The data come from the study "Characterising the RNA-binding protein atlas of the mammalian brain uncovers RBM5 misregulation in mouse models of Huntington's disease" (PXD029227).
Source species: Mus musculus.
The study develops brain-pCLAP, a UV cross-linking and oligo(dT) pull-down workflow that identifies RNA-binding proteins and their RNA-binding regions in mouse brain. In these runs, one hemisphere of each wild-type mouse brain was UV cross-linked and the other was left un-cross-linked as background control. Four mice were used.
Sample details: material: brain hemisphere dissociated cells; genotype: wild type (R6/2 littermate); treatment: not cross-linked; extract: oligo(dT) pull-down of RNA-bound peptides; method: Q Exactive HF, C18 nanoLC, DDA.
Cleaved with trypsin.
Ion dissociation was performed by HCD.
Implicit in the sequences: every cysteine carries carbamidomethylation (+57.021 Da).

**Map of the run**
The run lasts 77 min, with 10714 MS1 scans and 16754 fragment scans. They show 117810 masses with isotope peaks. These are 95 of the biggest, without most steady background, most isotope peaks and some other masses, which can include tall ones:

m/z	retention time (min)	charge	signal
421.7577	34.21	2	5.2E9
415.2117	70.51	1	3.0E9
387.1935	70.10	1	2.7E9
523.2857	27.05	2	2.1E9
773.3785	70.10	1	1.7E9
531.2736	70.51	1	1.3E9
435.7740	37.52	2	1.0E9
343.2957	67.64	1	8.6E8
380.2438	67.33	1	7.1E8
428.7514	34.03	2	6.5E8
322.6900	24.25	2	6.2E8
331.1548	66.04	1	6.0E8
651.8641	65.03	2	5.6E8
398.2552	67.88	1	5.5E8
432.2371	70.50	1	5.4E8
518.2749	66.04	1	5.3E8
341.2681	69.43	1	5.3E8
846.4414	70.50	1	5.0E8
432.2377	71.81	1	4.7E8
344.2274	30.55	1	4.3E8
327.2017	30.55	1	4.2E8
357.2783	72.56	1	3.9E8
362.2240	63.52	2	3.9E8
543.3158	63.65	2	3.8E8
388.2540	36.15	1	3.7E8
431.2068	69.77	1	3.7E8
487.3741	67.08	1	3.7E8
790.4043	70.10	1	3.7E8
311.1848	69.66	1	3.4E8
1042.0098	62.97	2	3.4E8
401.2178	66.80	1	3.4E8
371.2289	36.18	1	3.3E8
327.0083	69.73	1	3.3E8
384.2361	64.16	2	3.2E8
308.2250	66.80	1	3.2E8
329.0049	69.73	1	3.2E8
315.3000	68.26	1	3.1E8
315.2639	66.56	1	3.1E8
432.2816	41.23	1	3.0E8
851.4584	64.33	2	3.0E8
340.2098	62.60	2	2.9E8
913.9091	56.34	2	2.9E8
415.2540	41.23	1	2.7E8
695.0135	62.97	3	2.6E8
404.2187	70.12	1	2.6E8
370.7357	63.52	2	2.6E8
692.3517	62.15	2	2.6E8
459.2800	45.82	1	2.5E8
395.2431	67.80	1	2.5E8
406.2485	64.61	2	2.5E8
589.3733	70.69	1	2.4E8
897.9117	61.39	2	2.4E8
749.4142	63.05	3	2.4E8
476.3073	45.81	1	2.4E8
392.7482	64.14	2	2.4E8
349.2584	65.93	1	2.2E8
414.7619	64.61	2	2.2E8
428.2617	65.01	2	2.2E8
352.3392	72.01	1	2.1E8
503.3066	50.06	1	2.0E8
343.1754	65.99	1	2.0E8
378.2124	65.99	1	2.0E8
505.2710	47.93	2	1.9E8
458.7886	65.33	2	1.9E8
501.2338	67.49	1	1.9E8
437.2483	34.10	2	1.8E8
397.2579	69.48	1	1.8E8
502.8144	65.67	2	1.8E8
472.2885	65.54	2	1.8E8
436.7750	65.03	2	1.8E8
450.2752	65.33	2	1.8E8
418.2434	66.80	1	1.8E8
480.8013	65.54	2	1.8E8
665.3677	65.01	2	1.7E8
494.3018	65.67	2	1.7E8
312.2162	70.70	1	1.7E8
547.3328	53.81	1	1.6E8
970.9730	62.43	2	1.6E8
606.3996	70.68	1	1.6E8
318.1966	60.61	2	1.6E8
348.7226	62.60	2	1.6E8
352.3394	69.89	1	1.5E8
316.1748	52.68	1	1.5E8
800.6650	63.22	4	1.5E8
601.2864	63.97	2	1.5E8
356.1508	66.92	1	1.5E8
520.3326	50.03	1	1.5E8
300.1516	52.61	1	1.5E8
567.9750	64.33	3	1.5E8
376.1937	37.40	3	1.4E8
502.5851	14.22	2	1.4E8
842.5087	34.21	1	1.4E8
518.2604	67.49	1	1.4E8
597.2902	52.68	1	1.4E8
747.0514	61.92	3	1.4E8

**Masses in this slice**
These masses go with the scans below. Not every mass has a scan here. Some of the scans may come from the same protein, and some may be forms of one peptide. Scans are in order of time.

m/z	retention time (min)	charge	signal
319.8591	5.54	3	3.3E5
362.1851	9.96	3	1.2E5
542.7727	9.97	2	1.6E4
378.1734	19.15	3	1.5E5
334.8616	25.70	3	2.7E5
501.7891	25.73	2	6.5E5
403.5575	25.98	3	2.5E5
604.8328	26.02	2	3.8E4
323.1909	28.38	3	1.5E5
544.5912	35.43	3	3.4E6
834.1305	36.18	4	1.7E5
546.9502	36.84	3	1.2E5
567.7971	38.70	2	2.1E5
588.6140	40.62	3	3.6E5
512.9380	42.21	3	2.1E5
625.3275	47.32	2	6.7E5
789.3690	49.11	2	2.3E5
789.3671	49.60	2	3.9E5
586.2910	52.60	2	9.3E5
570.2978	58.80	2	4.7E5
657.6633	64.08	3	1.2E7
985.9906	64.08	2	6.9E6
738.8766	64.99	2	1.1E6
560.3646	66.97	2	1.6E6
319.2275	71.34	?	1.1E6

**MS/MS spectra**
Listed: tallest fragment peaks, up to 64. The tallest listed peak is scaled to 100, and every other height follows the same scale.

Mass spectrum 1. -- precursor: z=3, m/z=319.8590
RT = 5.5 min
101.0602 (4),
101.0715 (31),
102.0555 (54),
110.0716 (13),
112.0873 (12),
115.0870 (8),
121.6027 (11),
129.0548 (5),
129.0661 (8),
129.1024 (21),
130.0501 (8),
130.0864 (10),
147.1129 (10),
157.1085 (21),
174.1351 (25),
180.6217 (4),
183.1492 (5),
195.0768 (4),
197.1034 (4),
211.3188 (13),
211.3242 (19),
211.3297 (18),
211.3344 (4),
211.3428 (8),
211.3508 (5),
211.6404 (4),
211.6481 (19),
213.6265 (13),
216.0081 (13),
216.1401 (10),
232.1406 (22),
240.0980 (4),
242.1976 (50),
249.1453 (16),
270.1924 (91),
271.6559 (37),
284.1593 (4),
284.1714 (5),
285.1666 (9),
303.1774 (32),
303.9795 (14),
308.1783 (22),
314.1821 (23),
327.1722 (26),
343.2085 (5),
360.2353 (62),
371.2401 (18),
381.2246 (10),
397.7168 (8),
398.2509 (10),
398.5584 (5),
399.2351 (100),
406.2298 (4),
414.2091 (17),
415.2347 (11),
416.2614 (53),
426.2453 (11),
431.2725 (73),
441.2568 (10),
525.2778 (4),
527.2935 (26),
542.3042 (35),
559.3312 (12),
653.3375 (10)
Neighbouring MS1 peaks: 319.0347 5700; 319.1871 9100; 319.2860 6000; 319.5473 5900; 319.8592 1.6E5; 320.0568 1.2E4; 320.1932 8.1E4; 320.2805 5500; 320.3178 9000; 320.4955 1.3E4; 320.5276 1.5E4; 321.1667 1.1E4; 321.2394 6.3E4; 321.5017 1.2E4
Ranking:
- RIEQAGRK 0.98
From: WD repeat-containing protein 7 (Wdr7, Q920I9)
Matched peaks:
101.0715 → imm(Q)
102.0555 → imm(E)
112.0873 → imm(R-NH3)
129.0661 → int AG
129.1024 → y1-H2O
130.0864 → y1-NH3
147.1129 → y1
180.6217 → y3++
216.1401 → y4++
242.1976 → a2
270.1924 → b2
271.6559 → y5-NH3++
285.1666 → int AGR
314.1821 → p-NH3+++
343.2085 → y3-NH3
360.2353 → y3
371.2401 → a3
381.2246 → b3-H2O
397.7168 → b7-NH3++
399.2351 → b3
406.2298 → b7++
431.2725 → y4
527.2935 → b4
542.3042 → y5-NH3
559.3312 → y5

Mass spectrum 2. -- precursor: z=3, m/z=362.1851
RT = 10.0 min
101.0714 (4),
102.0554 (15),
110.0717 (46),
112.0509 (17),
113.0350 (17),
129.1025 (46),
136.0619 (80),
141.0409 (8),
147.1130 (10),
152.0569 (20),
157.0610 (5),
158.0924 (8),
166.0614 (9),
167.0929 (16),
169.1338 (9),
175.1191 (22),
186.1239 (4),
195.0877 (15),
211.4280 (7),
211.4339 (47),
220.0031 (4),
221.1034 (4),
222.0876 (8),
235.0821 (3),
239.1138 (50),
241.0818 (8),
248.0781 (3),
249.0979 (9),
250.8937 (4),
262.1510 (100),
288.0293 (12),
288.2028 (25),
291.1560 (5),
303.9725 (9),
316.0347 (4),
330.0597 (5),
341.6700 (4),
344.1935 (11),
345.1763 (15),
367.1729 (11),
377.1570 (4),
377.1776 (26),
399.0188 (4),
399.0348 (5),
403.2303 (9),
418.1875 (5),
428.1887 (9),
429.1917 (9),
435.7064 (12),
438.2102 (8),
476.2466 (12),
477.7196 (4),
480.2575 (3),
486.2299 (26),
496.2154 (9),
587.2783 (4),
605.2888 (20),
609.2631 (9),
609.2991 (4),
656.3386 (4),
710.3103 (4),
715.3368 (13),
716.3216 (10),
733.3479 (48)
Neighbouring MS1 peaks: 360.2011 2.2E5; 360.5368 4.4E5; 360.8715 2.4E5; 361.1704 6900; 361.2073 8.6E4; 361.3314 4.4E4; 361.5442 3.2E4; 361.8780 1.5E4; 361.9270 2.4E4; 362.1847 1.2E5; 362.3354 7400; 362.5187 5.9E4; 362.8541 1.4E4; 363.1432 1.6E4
Ranking:
- ITHQEVDSR 0.99
From: Histone-lysine N-methyltransferase SETD7 (Setd7, Q8VHL1)
Matched peaks:
101.0714 → imm(Q)
102.0554 → imm(E)
110.0717 → imm(H)
158.0924 → y1-NH3
175.1191 → y1
262.1510 → y2
367.1729 → int THQ
377.1776 → y3
435.7064 → y7++
476.2466 → y4
477.7196 → y8-NH3++
480.2575 → b4
486.2299 → y8++
496.2154 → int THQE
587.2783 → y5-H2O
605.2888 → y5
609.2991 → b5
715.3368 → y6-H2O
716.3216 → y6-NH3
733.3479 → y6

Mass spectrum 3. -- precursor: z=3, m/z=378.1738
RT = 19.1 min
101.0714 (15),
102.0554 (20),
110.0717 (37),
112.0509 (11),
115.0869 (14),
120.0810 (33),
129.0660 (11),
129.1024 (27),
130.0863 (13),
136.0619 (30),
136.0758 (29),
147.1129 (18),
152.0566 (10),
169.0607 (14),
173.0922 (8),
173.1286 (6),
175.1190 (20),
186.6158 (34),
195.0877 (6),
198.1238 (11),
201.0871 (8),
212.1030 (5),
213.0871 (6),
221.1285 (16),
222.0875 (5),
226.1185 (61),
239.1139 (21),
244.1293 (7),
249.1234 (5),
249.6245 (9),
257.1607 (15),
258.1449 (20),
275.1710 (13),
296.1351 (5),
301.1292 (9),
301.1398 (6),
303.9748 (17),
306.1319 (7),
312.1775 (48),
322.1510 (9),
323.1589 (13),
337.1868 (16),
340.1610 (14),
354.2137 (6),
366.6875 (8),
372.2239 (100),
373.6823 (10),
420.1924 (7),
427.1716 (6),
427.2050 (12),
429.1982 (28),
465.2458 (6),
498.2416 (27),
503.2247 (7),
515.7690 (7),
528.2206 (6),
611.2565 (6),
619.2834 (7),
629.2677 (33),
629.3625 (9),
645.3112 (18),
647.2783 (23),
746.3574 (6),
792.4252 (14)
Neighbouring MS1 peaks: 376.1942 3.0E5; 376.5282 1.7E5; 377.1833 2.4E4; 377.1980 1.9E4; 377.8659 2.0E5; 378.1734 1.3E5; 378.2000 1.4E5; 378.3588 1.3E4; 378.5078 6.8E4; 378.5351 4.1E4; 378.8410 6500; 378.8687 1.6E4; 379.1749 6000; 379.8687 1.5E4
Ranking:
- EGAETFADHR 0.99
From: Talin-1 (Tln1, P26039)
Matched peaks:
102.0554 → a1
110.0717 → imm(H)
120.0810 → imm(F)
169.0607 → b2-H2O
175.1190 → y1
249.6245 → y4++
312.1775 → y2
323.1589 → y5++
373.6823 → y6++
427.2050 → y3
429.1982 → y7-H2O++
498.2416 → y4
645.3112 → y5
746.3574 → y6
Likely interfering peptide: TTHYGSLPQK (3+, m/z 377.87): y1 147.1129, y2 275.1710, b3 340.1610, y3 372.2239, b4 503.2247, y6 629.3625, b6 647.2783, y7 792.4252

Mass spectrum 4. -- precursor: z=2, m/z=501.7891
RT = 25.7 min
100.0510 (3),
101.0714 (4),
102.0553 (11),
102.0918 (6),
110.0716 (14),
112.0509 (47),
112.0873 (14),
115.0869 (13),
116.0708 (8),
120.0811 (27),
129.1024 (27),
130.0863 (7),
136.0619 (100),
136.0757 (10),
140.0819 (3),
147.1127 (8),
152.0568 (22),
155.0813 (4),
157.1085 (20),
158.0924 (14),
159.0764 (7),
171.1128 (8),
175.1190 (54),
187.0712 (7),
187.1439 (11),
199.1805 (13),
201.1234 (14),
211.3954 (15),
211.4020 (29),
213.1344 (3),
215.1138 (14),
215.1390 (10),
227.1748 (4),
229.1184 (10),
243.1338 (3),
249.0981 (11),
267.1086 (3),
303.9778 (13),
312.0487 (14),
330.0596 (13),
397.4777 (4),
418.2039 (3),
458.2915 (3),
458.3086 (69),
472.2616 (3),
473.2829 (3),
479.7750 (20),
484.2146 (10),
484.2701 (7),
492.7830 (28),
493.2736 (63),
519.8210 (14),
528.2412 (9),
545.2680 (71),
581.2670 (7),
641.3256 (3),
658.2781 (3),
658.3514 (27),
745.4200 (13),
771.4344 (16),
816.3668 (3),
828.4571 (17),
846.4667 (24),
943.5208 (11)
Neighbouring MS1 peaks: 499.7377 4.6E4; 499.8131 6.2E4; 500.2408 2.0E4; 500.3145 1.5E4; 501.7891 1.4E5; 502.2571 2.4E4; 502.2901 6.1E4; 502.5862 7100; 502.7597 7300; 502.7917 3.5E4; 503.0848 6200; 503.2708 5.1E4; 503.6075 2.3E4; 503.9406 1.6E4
Ranking:
- RTATDLIGR 0.99
From: WD repeat-containing protein 7 (Wdr7, Q920I9)
Matched peaks:
112.0873 → imm(R-NH3)
157.1085 → y1-H2O
158.0924 → y1-NH3
171.1128 → int IG
175.1190 → y1
199.1805 → int LI-CO
201.1234 → int DL-CO
215.1138 → y2-NH3
227.1748 → int LI
229.1184 → int DL
458.3086 → y4
492.7830 → p-H2O++
493.2736 → p-NH3++
528.2412 → b5-NH3
545.2680 → b5
641.3256 → b6-NH3
658.3514 → b6
745.4200 → y7
771.4344 → b7
828.4571 → b8
846.4667 → y8

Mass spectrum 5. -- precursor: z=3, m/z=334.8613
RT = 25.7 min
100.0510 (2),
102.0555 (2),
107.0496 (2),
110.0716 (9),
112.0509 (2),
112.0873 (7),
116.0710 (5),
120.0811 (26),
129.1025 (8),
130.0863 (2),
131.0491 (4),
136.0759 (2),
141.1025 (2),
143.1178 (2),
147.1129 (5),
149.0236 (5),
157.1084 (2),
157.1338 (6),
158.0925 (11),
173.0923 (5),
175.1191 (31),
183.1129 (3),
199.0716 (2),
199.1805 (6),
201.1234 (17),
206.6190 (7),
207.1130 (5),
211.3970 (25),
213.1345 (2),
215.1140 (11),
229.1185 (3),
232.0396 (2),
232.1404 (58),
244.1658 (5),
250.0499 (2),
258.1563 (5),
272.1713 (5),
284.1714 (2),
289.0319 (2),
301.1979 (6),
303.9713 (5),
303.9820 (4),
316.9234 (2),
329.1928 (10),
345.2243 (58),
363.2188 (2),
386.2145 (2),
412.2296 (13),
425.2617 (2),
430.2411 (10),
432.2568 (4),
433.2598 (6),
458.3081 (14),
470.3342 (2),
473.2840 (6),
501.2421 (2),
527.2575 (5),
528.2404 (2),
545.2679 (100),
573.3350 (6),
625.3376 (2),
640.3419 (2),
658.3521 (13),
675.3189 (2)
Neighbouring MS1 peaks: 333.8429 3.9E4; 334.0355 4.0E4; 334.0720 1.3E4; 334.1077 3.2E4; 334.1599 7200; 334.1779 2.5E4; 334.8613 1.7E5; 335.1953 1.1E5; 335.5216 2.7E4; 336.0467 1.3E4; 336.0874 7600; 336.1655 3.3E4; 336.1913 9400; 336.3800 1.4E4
Same neutral mass as scan 4, at another charge and at about the same time. Recurring here: that scan's b5, b6, y1 and y4.
Ranking:
- RTATDLIGR 0.99
From: WD repeat-containing protein 7 (Wdr7, Q920I9)
Matched peaks:
112.0873 → imm(R-NH3)
157.1084 → y1-H2O
158.0925 → y1-NH3
173.0923 → int TA
175.1191 → y1
201.1234 → int DL-CO
206.6190 → b4-H2O++
207.1130 → b4-NH3++
215.1140 → y2-NH3
229.1185 → int DL
232.1404 → y2
258.1563 → b2
301.1979 → a3
329.1928 → b3
345.2243 → y3
412.2296 → b4-H2O
430.2411 → b4
458.3081 → y4
527.2575 → b5-H2O
528.2404 → b5-NH3
545.2679 → b5
573.3350 → y5
640.3419 → b6-H2O
658.3521 → b6

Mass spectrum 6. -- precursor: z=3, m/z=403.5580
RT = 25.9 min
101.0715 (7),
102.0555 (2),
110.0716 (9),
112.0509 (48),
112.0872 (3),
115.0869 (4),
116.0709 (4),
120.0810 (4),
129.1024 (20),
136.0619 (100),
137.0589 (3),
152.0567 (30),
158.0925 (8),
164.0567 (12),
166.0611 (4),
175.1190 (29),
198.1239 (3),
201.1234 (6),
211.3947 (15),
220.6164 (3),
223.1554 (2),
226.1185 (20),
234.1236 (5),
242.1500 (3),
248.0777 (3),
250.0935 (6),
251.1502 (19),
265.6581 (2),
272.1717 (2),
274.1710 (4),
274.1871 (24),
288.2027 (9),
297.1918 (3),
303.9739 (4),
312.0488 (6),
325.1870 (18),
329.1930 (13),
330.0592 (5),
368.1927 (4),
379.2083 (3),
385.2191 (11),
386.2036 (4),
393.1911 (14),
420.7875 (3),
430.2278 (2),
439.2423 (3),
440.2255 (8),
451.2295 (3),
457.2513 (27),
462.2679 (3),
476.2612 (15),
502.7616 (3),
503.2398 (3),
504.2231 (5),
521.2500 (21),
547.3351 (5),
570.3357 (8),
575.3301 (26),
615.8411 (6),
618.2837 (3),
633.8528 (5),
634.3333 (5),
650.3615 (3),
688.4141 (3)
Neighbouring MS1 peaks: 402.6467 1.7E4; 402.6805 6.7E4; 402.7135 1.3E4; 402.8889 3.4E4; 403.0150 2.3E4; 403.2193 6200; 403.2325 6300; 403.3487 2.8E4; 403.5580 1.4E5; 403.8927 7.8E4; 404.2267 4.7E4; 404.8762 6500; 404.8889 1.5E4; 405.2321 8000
Ranking:
- LHPQVLQAM[+15.9949]R 0.99
From: NADH dehydrogenase [ubiquinone] 1 alpha subcomplex assembly factor 3 (Ndufaf3, Q9JKL4)
Matched peaks:
101.0715 → imm(Q)
110.0716 → imm(H)
112.0872 → imm(R-NH3)
158.0925 → y1-NH3
175.1190 → y1
223.1554 → a2
251.1502 → b2
325.1870 → int PQV
329.1930 → y3-CH4SO
393.1911 → y3
457.2513 → y4-CH4SO
476.2612 → b4
503.2398 → y4-H2O
504.2231 → y4-NH3
521.2500 → y4
547.3351 → a5
570.3357 → y5-CH4SO
575.3301 → b5
634.3333 → y5
688.4141 → b6

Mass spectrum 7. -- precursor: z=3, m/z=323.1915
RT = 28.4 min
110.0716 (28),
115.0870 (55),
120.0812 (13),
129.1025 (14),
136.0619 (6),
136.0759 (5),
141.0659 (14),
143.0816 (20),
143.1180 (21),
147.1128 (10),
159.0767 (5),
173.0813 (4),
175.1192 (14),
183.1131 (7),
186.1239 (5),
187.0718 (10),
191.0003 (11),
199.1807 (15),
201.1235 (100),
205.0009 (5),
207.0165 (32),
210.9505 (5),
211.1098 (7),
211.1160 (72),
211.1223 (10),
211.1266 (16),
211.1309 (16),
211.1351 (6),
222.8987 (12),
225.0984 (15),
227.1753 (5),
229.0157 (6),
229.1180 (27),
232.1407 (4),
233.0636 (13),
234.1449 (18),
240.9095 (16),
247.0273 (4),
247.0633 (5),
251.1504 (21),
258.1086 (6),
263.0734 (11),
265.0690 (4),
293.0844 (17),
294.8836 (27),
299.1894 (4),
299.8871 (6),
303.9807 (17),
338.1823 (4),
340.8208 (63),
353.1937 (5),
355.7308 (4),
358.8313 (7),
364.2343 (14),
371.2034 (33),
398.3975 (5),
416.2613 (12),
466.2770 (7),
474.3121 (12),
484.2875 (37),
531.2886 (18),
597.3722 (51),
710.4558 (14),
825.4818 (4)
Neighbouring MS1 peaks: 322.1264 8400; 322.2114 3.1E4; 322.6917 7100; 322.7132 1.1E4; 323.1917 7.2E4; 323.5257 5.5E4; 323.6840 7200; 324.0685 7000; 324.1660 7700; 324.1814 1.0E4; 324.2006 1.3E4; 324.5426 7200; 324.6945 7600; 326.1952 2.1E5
Ranking:
- AADLLLHSK 0.99
From: Sortilin-related receptor (Sorl1, O88307)
Matched peaks:
110.0716 → imm(H)
115.0870 → a2
129.1025 → y1-H2O
143.0816 → b2
147.1128 → y1
234.1449 → y2
258.1086 → b3
299.1894 → y5++
338.1823 → int LHS
353.1937 → y3-H2O
355.7308 → y6++
364.2343 → int LLH
371.2034 → y3
466.2770 → y4-H2O
484.2875 → y4
710.4558 → y6
825.4818 → y7

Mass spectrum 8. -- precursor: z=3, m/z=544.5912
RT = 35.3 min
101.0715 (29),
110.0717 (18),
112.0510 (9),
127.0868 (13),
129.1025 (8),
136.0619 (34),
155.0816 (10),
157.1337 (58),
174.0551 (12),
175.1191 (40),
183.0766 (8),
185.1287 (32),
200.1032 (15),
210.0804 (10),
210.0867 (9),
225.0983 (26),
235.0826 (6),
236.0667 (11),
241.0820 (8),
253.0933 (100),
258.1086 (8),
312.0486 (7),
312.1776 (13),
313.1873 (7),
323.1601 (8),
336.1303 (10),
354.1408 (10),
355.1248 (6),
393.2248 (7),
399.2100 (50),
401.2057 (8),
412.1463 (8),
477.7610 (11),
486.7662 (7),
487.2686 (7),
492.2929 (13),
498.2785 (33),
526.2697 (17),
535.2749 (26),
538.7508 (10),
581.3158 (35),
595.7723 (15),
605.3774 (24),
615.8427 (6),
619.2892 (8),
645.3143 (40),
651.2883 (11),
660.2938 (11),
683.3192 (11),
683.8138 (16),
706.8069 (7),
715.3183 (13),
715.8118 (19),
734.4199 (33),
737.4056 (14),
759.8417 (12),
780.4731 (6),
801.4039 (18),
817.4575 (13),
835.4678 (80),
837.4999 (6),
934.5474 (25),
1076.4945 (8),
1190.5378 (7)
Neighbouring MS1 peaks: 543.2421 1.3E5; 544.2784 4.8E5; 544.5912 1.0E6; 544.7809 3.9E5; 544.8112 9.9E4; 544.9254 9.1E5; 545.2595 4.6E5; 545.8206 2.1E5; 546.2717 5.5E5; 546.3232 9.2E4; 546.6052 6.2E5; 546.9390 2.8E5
Ranking:
- LAQENGW[+31.9898]GVM[+15.9949]VSHR 0.90
From: Gamma-enolase (Eno2, P17183)
Matched peaks:
101.0715 → imm(Q)
110.0717 → imm(H)
157.1337 → a2
175.1191 → y1
185.1287 → b2
312.1776 → y2
313.1873 → b3
323.1601 → y5++
399.2100 → y3
401.2057 → y7++
498.2785 → y4
538.7508 → y9++
581.3158 → y5-CH4SO
595.7723 → y10++
645.3143 → y5
651.2883 → y11-H2O++
660.2938 → y11++
715.3183 → y12-H2O++
715.8118 → y12-NH3++
737.4056 → y7-CH4SO
759.8417 → y13++
801.4039 → y7
1076.4945 → y9
1190.5378 → y10

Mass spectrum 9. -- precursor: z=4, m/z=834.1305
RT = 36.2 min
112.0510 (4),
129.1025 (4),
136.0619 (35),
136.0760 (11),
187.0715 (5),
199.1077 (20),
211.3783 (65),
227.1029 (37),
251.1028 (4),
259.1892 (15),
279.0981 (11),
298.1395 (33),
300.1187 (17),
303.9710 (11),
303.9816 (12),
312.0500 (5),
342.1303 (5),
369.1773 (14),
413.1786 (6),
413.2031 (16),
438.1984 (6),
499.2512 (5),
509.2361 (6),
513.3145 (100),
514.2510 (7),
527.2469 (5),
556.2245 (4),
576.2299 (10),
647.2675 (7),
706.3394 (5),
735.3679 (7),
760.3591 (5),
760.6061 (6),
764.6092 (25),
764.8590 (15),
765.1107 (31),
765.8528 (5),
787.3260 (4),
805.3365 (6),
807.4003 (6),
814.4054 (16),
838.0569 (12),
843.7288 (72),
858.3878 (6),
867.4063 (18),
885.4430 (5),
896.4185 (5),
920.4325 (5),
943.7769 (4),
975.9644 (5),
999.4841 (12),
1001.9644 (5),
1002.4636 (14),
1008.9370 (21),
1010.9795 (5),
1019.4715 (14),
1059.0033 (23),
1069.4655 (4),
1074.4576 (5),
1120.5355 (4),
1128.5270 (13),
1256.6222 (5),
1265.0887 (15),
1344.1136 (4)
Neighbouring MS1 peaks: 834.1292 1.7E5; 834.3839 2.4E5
Ranking: unassigned

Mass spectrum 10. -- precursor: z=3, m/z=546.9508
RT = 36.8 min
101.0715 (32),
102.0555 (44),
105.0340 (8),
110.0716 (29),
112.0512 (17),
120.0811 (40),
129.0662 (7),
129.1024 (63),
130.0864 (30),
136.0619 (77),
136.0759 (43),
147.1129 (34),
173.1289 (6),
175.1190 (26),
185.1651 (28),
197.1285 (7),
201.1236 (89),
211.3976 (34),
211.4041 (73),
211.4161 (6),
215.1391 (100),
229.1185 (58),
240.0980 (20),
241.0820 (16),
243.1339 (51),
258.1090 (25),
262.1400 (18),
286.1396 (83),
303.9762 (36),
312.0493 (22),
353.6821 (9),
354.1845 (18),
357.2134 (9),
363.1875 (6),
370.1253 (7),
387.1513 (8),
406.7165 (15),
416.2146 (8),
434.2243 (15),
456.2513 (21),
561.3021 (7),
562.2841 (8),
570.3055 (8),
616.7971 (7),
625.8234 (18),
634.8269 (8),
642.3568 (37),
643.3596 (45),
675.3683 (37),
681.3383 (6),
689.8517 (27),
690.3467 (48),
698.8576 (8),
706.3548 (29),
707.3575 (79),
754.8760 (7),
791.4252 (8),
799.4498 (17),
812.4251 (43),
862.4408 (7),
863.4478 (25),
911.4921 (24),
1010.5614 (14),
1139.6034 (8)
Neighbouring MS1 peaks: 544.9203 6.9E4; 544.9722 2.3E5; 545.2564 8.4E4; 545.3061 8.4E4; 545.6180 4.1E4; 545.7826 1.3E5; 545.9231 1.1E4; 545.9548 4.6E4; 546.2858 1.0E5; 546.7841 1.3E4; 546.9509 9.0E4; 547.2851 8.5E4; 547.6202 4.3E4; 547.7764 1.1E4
Ranking:
- LEQEEVVHLQATDK 0.99
From: Complement C1q subcomponent subunit B (C1qb, P14106)
Matched peaks:
101.0715 → imm(Q)
102.0555 → imm(E)
110.0716 → imm(H)
129.1024 → y1-H2O
130.0864 → y1-NH3
147.1129 → y1
215.1391 → a2
243.1339 → b2
262.1400 → y2
363.1875 → y3
387.1513 → int EQE
406.7165 → y7++
416.2146 → y4-H2O
434.2243 → y4
456.2513 → y8++
561.3021 → y10-H2O++
562.2841 → y5
570.3055 → y10++
625.8234 → y11-H2O++
634.8269 → y11++
675.3683 → y6
689.8517 → y12-H2O++
690.3467 → y12-NH3++
698.8576 → y12++
812.4251 → y7
911.4921 → y8
1010.5614 → y9
1139.6034 → y10

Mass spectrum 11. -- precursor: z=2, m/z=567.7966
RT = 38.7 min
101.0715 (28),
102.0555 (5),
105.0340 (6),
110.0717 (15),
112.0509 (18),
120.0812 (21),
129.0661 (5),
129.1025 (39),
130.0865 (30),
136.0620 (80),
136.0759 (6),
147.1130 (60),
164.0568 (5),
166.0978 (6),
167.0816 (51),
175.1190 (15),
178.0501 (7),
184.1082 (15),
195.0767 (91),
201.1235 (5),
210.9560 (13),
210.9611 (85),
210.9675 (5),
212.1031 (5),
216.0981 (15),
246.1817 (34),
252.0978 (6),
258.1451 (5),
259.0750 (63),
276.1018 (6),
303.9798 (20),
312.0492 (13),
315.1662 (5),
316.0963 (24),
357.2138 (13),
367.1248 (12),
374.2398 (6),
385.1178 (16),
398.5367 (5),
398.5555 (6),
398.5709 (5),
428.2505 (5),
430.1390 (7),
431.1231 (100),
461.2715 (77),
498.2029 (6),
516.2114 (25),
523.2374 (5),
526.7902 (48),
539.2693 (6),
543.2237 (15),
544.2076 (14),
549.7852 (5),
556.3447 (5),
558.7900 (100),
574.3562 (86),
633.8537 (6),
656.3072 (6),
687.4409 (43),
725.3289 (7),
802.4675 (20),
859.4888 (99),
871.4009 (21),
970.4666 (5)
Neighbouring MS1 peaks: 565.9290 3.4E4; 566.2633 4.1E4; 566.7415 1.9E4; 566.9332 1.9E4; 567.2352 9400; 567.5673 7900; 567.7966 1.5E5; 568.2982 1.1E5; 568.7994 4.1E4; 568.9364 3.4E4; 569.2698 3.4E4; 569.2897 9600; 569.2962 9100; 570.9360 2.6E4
Ranking:
- QM[+15.9949]GDILSQVK 0.99
From: Protein unc-13 homolog A (Unc13a, Q4KUS2)
Matched peaks:
101.0715 → a1
129.1025 → y1-H2O
130.0865 → y1-NH3
147.1130 → y1
201.1235 → int LS
212.1031 → b2-CH4SO
216.0981 → int SQ
246.1817 → y2
259.0750 → b2-NH3
276.1018 → b2
315.1662 → int SQV
316.0963 → b3-NH3
357.2138 → y3-NH3
374.2398 → y3
428.2505 → int LSQV
430.1390 → b4-H2O
431.1231 → b4-NH3
461.2715 → y4
543.2237 → b5-H2O
544.2076 → b5-NH3
556.3447 → y5-H2O
558.7900 → p-H2O++
574.3562 → y5
656.3072 → b6-H2O
687.4409 → y6
802.4675 → y7
859.4888 → y8
871.4009 → b8-H2O
970.4666 → b9-H2O

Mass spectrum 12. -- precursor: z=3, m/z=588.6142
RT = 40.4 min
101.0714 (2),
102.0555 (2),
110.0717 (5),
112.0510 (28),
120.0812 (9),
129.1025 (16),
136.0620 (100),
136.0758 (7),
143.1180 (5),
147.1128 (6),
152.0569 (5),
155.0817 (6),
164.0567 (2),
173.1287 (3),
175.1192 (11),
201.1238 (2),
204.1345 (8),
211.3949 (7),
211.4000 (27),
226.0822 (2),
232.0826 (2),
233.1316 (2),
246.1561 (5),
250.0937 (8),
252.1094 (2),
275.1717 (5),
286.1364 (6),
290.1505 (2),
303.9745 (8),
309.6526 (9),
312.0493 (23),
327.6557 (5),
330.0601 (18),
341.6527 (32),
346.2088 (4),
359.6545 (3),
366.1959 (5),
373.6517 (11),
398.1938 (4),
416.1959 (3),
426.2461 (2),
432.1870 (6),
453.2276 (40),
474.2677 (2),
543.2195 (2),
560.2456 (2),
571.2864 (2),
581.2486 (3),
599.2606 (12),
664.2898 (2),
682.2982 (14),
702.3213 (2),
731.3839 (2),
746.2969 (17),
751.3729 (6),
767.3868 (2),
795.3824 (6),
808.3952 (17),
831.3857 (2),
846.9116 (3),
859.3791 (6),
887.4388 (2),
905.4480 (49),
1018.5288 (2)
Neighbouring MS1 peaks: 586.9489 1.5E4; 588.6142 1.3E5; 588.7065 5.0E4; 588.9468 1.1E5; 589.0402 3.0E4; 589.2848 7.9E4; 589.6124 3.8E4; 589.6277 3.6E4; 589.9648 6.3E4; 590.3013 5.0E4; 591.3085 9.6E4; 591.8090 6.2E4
Ranking:
- GGHM[+15.9949]SLM[+15.9949]LPGYNQAAGK 0.99
From: WD repeat-containing protein 7 (Wdr7, Q920I9)
Matched peaks:
101.0714 → imm(Q)
110.0717 → imm(H)
129.1025 → y1-H2O
136.0758 → imm(Y)
147.1128 → y1
204.1345 → y2
252.1094 → b3
275.1717 → y3
346.2088 → y4
373.6517 → b7++
432.1870 → int PGYN
453.2276 → y9++
474.2677 → y5
560.2456 → int PGYNQ
571.2864 → y6-NH3
581.2486 → b6-H2O
599.2606 → b6
682.2982 → b7-CH4SO
746.2969 → b7
751.3729 → y7
795.3824 → b8-CH4SO
808.3952 → y8
831.3857 → a8
859.3791 → b8
905.4480 → y9
1018.5288 → y10

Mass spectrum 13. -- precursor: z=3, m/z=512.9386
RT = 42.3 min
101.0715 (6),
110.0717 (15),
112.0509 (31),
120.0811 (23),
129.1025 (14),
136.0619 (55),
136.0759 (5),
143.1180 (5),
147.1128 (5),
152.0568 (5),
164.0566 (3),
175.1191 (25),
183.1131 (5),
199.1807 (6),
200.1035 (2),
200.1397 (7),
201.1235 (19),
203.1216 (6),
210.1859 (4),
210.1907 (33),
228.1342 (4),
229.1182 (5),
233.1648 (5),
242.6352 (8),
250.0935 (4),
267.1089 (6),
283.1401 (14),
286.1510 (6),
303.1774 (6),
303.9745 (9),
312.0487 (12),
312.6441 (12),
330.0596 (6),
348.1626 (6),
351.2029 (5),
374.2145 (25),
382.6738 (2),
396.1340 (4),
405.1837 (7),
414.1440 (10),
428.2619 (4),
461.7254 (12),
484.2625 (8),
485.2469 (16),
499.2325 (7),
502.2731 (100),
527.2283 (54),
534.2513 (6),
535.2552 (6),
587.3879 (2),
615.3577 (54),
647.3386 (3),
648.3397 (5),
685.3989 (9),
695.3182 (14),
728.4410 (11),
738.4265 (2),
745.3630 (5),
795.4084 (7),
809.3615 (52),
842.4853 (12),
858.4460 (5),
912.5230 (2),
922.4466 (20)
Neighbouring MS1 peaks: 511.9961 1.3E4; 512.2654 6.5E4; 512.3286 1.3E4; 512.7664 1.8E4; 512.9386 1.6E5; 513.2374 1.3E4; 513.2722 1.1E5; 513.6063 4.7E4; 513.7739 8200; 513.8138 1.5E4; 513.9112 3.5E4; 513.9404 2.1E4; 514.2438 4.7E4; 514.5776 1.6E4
Ranking:
- HEM[+15.9949]LPANLIQAQR 0.99
From: 6-phosphogluconate dehydrogenase, decarboxylating (Pgd, Q9DCD0)
Matched peaks:
101.0715 → imm(Q)
110.0717 → imm(H)
175.1191 → y1
200.1035 → int QA
200.1397 → int NL-CO
228.1342 → int NL
267.1089 → b2
283.1401 → int PAN
286.1510 → y2-NH3
303.1774 → y2
312.6441 → b5++
348.1626 → b6++
374.2145 → y3
396.1340 → b3-H2O
405.1837 → b7++
414.1440 → b3
461.7254 → b8++
484.2625 → y4-H2O
485.2469 → y4-NH3
499.2325 → a4
502.2731 → y4
527.2283 → b4
615.3577 → y5
695.3182 → b6
728.4410 → y6
745.3630 → b7-CH4SO
809.3615 → b7
842.4853 → y7
858.4460 → b8-CH4SO
922.4466 → b8

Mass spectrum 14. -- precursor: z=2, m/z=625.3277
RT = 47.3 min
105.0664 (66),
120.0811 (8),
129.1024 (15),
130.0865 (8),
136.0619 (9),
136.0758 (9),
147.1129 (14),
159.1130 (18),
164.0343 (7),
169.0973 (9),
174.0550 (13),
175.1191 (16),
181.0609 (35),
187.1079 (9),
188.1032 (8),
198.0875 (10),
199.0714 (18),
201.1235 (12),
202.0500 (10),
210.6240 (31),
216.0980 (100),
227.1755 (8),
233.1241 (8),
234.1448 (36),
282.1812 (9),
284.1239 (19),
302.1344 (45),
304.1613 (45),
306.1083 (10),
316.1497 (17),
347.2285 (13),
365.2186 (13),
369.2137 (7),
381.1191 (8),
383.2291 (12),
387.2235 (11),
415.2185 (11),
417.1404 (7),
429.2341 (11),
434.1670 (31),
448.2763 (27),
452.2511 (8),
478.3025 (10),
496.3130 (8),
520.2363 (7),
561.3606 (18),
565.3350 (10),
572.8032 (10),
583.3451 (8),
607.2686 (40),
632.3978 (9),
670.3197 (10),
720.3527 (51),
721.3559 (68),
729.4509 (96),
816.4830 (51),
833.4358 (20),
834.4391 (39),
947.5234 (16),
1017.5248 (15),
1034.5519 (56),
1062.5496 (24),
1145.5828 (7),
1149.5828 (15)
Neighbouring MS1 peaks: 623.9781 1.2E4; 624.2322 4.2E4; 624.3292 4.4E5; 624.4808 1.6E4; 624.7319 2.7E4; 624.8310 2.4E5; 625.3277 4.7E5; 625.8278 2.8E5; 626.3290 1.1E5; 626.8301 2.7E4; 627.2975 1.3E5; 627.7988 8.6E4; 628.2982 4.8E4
Ranking:
- SQW[+31.9898]SPALTISK 0.90
From: Ubiquitin-conjugating enzyme E2 D2 (Ube2d2, P62838) (or a close relative)
Matched peaks:
129.1024 → y1-H2O
130.0865 → y1-NH3
147.1129 → y1
188.1032 → a2
198.0875 → b2-H2O
199.0714 → b2-NH3
216.0980 → b2
234.1448 → y2
282.1812 → int PAL
347.2285 → y3
369.2137 → int SPAL
383.2291 → int PALT
417.1404 → b3-NH3
434.1670 → b3
448.2763 → y4
496.3130 → int PALTI
561.3606 → y5
572.8032 → y10-H2O++
583.3451 → int PALTIS
632.3978 → y6
729.4509 → y7
816.4830 → y8
1017.5248 → y9-NH3
1034.5519 → y9
1145.5828 → y10-NH3

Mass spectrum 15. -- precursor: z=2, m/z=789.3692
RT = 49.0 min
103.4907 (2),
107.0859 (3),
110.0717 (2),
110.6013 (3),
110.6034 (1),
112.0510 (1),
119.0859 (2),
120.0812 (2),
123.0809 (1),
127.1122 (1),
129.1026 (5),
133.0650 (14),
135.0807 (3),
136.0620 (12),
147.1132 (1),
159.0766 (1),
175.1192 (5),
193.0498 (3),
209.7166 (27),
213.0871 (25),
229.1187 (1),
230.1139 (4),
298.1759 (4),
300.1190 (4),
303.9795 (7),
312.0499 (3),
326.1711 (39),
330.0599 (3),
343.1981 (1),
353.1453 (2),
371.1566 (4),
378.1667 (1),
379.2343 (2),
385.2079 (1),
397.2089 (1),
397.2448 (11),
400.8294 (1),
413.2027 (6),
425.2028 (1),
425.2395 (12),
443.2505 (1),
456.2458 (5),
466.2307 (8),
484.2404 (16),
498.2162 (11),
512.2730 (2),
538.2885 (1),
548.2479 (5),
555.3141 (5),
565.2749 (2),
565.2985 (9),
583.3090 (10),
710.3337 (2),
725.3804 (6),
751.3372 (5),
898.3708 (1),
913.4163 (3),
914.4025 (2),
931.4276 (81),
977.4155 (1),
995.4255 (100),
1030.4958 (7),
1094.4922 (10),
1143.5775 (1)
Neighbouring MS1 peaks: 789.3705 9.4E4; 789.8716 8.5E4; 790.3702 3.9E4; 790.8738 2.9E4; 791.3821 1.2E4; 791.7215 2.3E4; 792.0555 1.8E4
Ranking:
- ASPDLVPM[+15.9949]GEW[+31.9898]TAR 0.85
From: AP-2 complex subunit alpha-1 (Ap2a1, P17426)
Matched peaks:
159.0766 → b2
175.1192 → y1
300.1190 → int SPD
326.1711 → int PDL
353.1453 → b4-H2O
371.1566 → b4
413.2027 → int SPDL
425.2395 → int PDLV
456.2458 → a5
466.2307 → b5-H2O
484.2404 → b5
498.2162 → y8++
548.2479 → y4-NH3
555.3141 → a6
565.2749 → y4
565.2985 → b6-H2O
583.3090 → b6
710.3337 → y12++
751.3372 → y6
898.3708 → y7
931.4276 → y8-CH4SO
977.4155 → y8-H2O
995.4255 → y8
1030.4958 → y9-CH4SO
1094.4922 → y9
1143.5775 → y10-CH4SO

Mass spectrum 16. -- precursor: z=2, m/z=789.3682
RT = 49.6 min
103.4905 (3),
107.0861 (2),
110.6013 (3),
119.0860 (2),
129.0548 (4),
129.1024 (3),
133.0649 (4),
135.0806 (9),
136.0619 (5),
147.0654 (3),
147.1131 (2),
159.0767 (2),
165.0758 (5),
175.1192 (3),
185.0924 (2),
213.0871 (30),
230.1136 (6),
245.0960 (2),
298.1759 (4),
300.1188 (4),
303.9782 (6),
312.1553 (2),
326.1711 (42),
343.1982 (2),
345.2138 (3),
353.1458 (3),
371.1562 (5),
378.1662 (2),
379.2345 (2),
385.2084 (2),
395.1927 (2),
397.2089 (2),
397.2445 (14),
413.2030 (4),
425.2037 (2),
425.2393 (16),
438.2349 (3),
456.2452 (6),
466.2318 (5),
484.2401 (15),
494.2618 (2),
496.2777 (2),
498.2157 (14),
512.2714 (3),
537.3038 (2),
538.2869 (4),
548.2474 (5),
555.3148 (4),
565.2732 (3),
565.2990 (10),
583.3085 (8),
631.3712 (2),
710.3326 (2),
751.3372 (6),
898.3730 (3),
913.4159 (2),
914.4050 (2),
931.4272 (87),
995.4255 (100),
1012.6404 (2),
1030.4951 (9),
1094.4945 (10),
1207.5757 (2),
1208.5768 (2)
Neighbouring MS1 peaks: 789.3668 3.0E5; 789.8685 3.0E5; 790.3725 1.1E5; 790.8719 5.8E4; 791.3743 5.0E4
Same precursor as scan 15. Recurring here: scan 15's y1, y4, y6, y7, y8, y8++, y9 and y12++.
Ranking:
- ASPDLVPM[+15.9949]GEW[+31.9898]TAR 0.85
From: AP-2 complex subunit alpha-1 (Ap2a1, P17426)
Matched peaks:
159.0767 → b2
175.1192 → y1
300.1188 → int SPD
326.1711 → int PDL
353.1458 → b4-H2O
371.1562 → b4
413.2030 → int SPDL
425.2393 → int PDLV
456.2452 → a5
466.2318 → b5-H2O
484.2401 → b5
498.2157 → y8++
548.2474 → y4-NH3
555.3148 → a6
565.2732 → y4
565.2990 → b6-H2O
583.3085 → b6
710.3326 → y12++
751.3372 → y6
898.3730 → y7
931.4272 → y8-CH4SO
995.4255 → y8
1030.4951 → y9-CH4SO
1094.4945 → y9
1207.5757 → y10
1208.5768 → y10 13C

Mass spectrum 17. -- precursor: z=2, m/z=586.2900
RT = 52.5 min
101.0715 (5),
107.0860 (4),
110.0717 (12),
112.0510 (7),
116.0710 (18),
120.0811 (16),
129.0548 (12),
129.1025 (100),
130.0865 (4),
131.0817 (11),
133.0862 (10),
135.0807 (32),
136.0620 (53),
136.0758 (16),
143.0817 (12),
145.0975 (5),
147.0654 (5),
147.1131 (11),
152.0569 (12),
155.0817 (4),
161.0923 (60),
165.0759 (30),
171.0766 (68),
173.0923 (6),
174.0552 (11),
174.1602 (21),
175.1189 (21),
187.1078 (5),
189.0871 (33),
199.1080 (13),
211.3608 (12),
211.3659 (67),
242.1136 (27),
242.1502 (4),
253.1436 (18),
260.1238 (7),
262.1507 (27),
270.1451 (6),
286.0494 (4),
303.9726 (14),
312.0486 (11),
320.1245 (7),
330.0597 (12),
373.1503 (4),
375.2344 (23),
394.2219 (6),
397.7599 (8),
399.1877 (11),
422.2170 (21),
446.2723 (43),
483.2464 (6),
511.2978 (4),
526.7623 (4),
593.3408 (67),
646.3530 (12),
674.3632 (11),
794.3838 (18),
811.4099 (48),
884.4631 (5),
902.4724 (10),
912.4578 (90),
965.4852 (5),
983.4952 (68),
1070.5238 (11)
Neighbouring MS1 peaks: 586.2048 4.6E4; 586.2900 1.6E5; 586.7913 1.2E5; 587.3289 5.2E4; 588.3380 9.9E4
Ranking:
- TSATW[+31.9898]FALSR 0.90
From: Sodium/potassium-transporting ATPase subunit alpha-1 (Atp1a1, Q8VDN2)
Matched peaks:
120.0811 → imm(F)
145.0975 → int AT-CO
155.0817 → int AT-H2O
161.0923 → a2
171.0766 → b2-H2O
173.0923 → int AT
175.1189 → y1
189.0871 → b2
242.1136 → b3-H2O
260.1238 → b3
262.1507 → y2
320.1245 → int TW[+31.9898]
375.2344 → y3
446.2723 → y4
483.2464 → y8-H2O++
526.7623 → y9-H2O++
593.3408 → y5
794.3838 → y6-NH3
811.4099 → y6
912.4578 → y7
965.4852 → y8-H2O
983.4952 → y8
1070.5238 → y9

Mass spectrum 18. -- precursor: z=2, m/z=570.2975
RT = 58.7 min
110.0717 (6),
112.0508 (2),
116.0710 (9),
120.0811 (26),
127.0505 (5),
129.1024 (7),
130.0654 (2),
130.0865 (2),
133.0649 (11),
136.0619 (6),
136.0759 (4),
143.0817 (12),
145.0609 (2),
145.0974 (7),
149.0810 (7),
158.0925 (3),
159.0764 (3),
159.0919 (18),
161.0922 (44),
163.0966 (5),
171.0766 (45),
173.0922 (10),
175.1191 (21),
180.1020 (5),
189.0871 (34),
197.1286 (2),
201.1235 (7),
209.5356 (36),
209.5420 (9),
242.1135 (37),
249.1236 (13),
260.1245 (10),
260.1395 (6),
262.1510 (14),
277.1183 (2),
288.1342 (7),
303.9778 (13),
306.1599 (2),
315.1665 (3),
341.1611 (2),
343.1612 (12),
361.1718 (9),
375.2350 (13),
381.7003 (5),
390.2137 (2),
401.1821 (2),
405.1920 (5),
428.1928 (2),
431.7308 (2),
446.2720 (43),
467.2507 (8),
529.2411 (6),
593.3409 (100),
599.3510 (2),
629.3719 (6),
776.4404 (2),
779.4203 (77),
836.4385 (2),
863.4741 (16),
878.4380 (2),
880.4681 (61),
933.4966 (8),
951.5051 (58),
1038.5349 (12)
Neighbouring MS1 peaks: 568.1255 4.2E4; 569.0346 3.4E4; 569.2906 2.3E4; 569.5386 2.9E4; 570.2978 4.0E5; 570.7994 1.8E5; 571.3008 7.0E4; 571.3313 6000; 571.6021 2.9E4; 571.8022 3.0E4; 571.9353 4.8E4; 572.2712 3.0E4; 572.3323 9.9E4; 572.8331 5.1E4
Compared with scan 17, the neutral mass is about 31.98 Da lighter. Shared peaks include scan 17's b2, b3, y1, y2, y3, y4 and y5. Moved by the same mass: scan 17's y6 to 779.4203, y7 to 880.4681, y8 to 951.5051, y9 to 1038.5349.
Ranking:
- TSATWFALSR 0.99
From: Sodium/potassium-transporting ATPase subunit alpha-1 (Atp1a1, Q8VDN2)
Matched peaks:
120.0811 → imm(F)
145.0974 → int AT-CO
158.0925 → y1-NH3
159.0764 → int SA
159.0919 → imm(W)
161.0922 → a2
171.0766 → b2-H2O
173.0922 → int AT
175.1191 → y1
189.0871 → b2
201.1235 → int LS
242.1135 → b3-H2O
260.1245 → b3
260.1395 → int TW-CO
262.1510 → y2
288.1342 → int TW
343.1612 → b4-H2O
361.1718 → b4
375.2350 → y3
381.7003 → y6-NH3++
390.2137 → y6++
405.1920 → int WFA
431.7308 → y7-H2O++
446.2720 → y4
467.2507 → y8-H2O++
529.2411 → b5-H2O
593.3409 → y5
779.4203 → y6
878.4380 → b8
880.4681 → y7
933.4966 → y8-H2O
951.5051 → y8
1038.5349 → y9

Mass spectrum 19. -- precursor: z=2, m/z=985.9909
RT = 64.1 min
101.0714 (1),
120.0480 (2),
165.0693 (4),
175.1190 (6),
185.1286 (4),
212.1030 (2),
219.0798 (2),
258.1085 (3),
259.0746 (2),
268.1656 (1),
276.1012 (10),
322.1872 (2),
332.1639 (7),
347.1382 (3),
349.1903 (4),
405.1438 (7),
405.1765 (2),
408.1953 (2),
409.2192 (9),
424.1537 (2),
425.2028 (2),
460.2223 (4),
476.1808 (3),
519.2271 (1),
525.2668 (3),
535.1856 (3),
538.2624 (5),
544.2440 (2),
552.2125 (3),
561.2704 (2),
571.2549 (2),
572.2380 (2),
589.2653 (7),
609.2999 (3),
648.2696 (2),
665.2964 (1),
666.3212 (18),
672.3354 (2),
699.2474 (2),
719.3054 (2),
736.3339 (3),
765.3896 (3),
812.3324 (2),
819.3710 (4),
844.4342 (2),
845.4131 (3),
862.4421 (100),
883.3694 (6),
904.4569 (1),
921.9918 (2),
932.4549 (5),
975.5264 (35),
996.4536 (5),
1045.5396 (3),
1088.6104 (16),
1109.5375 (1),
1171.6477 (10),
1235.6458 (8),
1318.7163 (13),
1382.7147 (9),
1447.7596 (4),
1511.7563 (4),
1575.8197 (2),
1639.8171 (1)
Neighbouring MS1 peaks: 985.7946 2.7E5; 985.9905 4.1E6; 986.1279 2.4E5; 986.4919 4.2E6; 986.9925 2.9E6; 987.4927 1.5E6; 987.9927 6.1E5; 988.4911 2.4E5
Ranking:
- LAM[+15.9949]QEFM[+15.9949]ILPVGAESFR 0.99
From: Gamma-enolase (Eno2, P17183)
Matched peaks:
101.0714 → imm(Q)
175.1190 → y1
185.1286 → b2
219.0798 → int AM[+15.9949]
258.1085 → int QE
268.1656 → b3-CH4SO
276.1012 → int M[+15.9949]Q
322.1872 → y2
332.1639 → b3
347.1382 → int AM[+15.9949]Q
405.1438 → int M[+15.9949]QE
405.1765 → int QEF
408.1953 → int FM[+15.9949]I
409.2192 → y3
424.1537 → int EFM[+15.9949]
460.2223 → b4
476.1808 → int AM[+15.9949]QE
525.2668 → b5-CH4SO
538.2624 → y4
552.2125 → int M[+15.9949]QEF
561.2704 → a5
571.2549 → b5-H2O
572.2380 → b5-NH3
589.2653 → b5
609.2999 → y5
666.3212 → y6
672.3354 → b6-CH4SO
719.3054 → b6-NH3
736.3339 → b6
765.3896 → y7
819.3710 → b7-CH4SO
844.4342 → y8-H2O
845.4131 → y8-NH3
862.4421 → y8
883.3694 → b7
932.4549 → b8-CH4SO
975.5264 → y9
996.4536 → b8
1045.5396 → b9-CH4SO
1088.6104 → y10
1109.5375 → b9
1171.6477 → y11-CH4SO
1235.6458 → y11
1318.7163 → y12-CH4SO
1382.7147 → y12
1447.7596 → y13-CH4SO
1511.7563 → y13
1575.8197 → y14-CH4SO
1639.8171 → y14

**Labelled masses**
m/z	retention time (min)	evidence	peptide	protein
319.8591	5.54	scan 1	RIEQAGRK	Wdr7
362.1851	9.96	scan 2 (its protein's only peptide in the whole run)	ITHQEVDSR	Setd7 (rests on one peptide)
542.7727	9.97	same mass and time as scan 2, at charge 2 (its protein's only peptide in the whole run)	ITHQEVDSR	Setd7 (rests on one peptide)
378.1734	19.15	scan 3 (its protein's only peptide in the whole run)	EGAETFADHR	Tln1 (rests on one peptide)
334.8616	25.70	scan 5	RTATDLIGR	Wdr7
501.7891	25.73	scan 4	RTATDLIGR	Wdr7
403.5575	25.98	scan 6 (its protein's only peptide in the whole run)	LHPQVLQAM[+15.9949]R	Ndufaf3 (rests on one peptide)
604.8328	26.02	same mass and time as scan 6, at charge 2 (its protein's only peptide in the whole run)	LHPQVLQAM[+15.9949]R	Ndufaf3 (rests on one peptide)
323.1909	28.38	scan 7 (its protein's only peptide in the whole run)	AADLLLHSK	Sorl1 (rests on one peptide)
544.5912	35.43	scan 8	LAQENGW[+31.9898]GVM[+15.9949]VSHR	Eno2
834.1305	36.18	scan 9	unknown	-
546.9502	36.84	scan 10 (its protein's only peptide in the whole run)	LEQEEVVHLQATDK	C1qb (rests on one peptide)
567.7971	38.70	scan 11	QM[+15.9949]GDILSQVK	Unc13a
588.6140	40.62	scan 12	GGHM[+15.9949]SLM[+15.9949]LPGYNQAAGK	Wdr7
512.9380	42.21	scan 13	HEM[+15.9949]LPANLIQAQR	Pgd
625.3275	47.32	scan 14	SQW[+31.9898]SPALTISK	Ube2d2 (or a close relative)
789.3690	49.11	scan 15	ASPDLVPM[+15.9949]GEW[+31.9898]TAR	Ap2a1
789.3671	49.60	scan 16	ASPDLVPM[+15.9949]GEW[+31.9898]TAR	Ap2a1
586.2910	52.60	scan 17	TSATW[+31.9898]FALSR	Atp1a1
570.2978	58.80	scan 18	TSATWFALSR	Atp1a1
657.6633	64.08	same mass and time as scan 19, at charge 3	LAM[+15.9949]QEFM[+15.9949]ILPVGAESFR	Eno2
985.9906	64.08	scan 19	LAM[+15.9949]QEFM[+15.9949]ILPVGAESFR	Eno2
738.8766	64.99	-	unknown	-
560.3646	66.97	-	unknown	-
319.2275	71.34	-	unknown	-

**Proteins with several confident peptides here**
- Scans 1, 4, 5 and 12: 3 peptides of WD repeat-containing protein 7 (Wdr7, Q920I9). These scans cover residues 841-857, 1036-1043 and 1198-1206 of its 1489 residues.
- Scans 8 and 19: 2 peptides of Gamma-enolase (Eno2, P17183). These scans cover residues 163-179 and 359-372 of its 434 residues.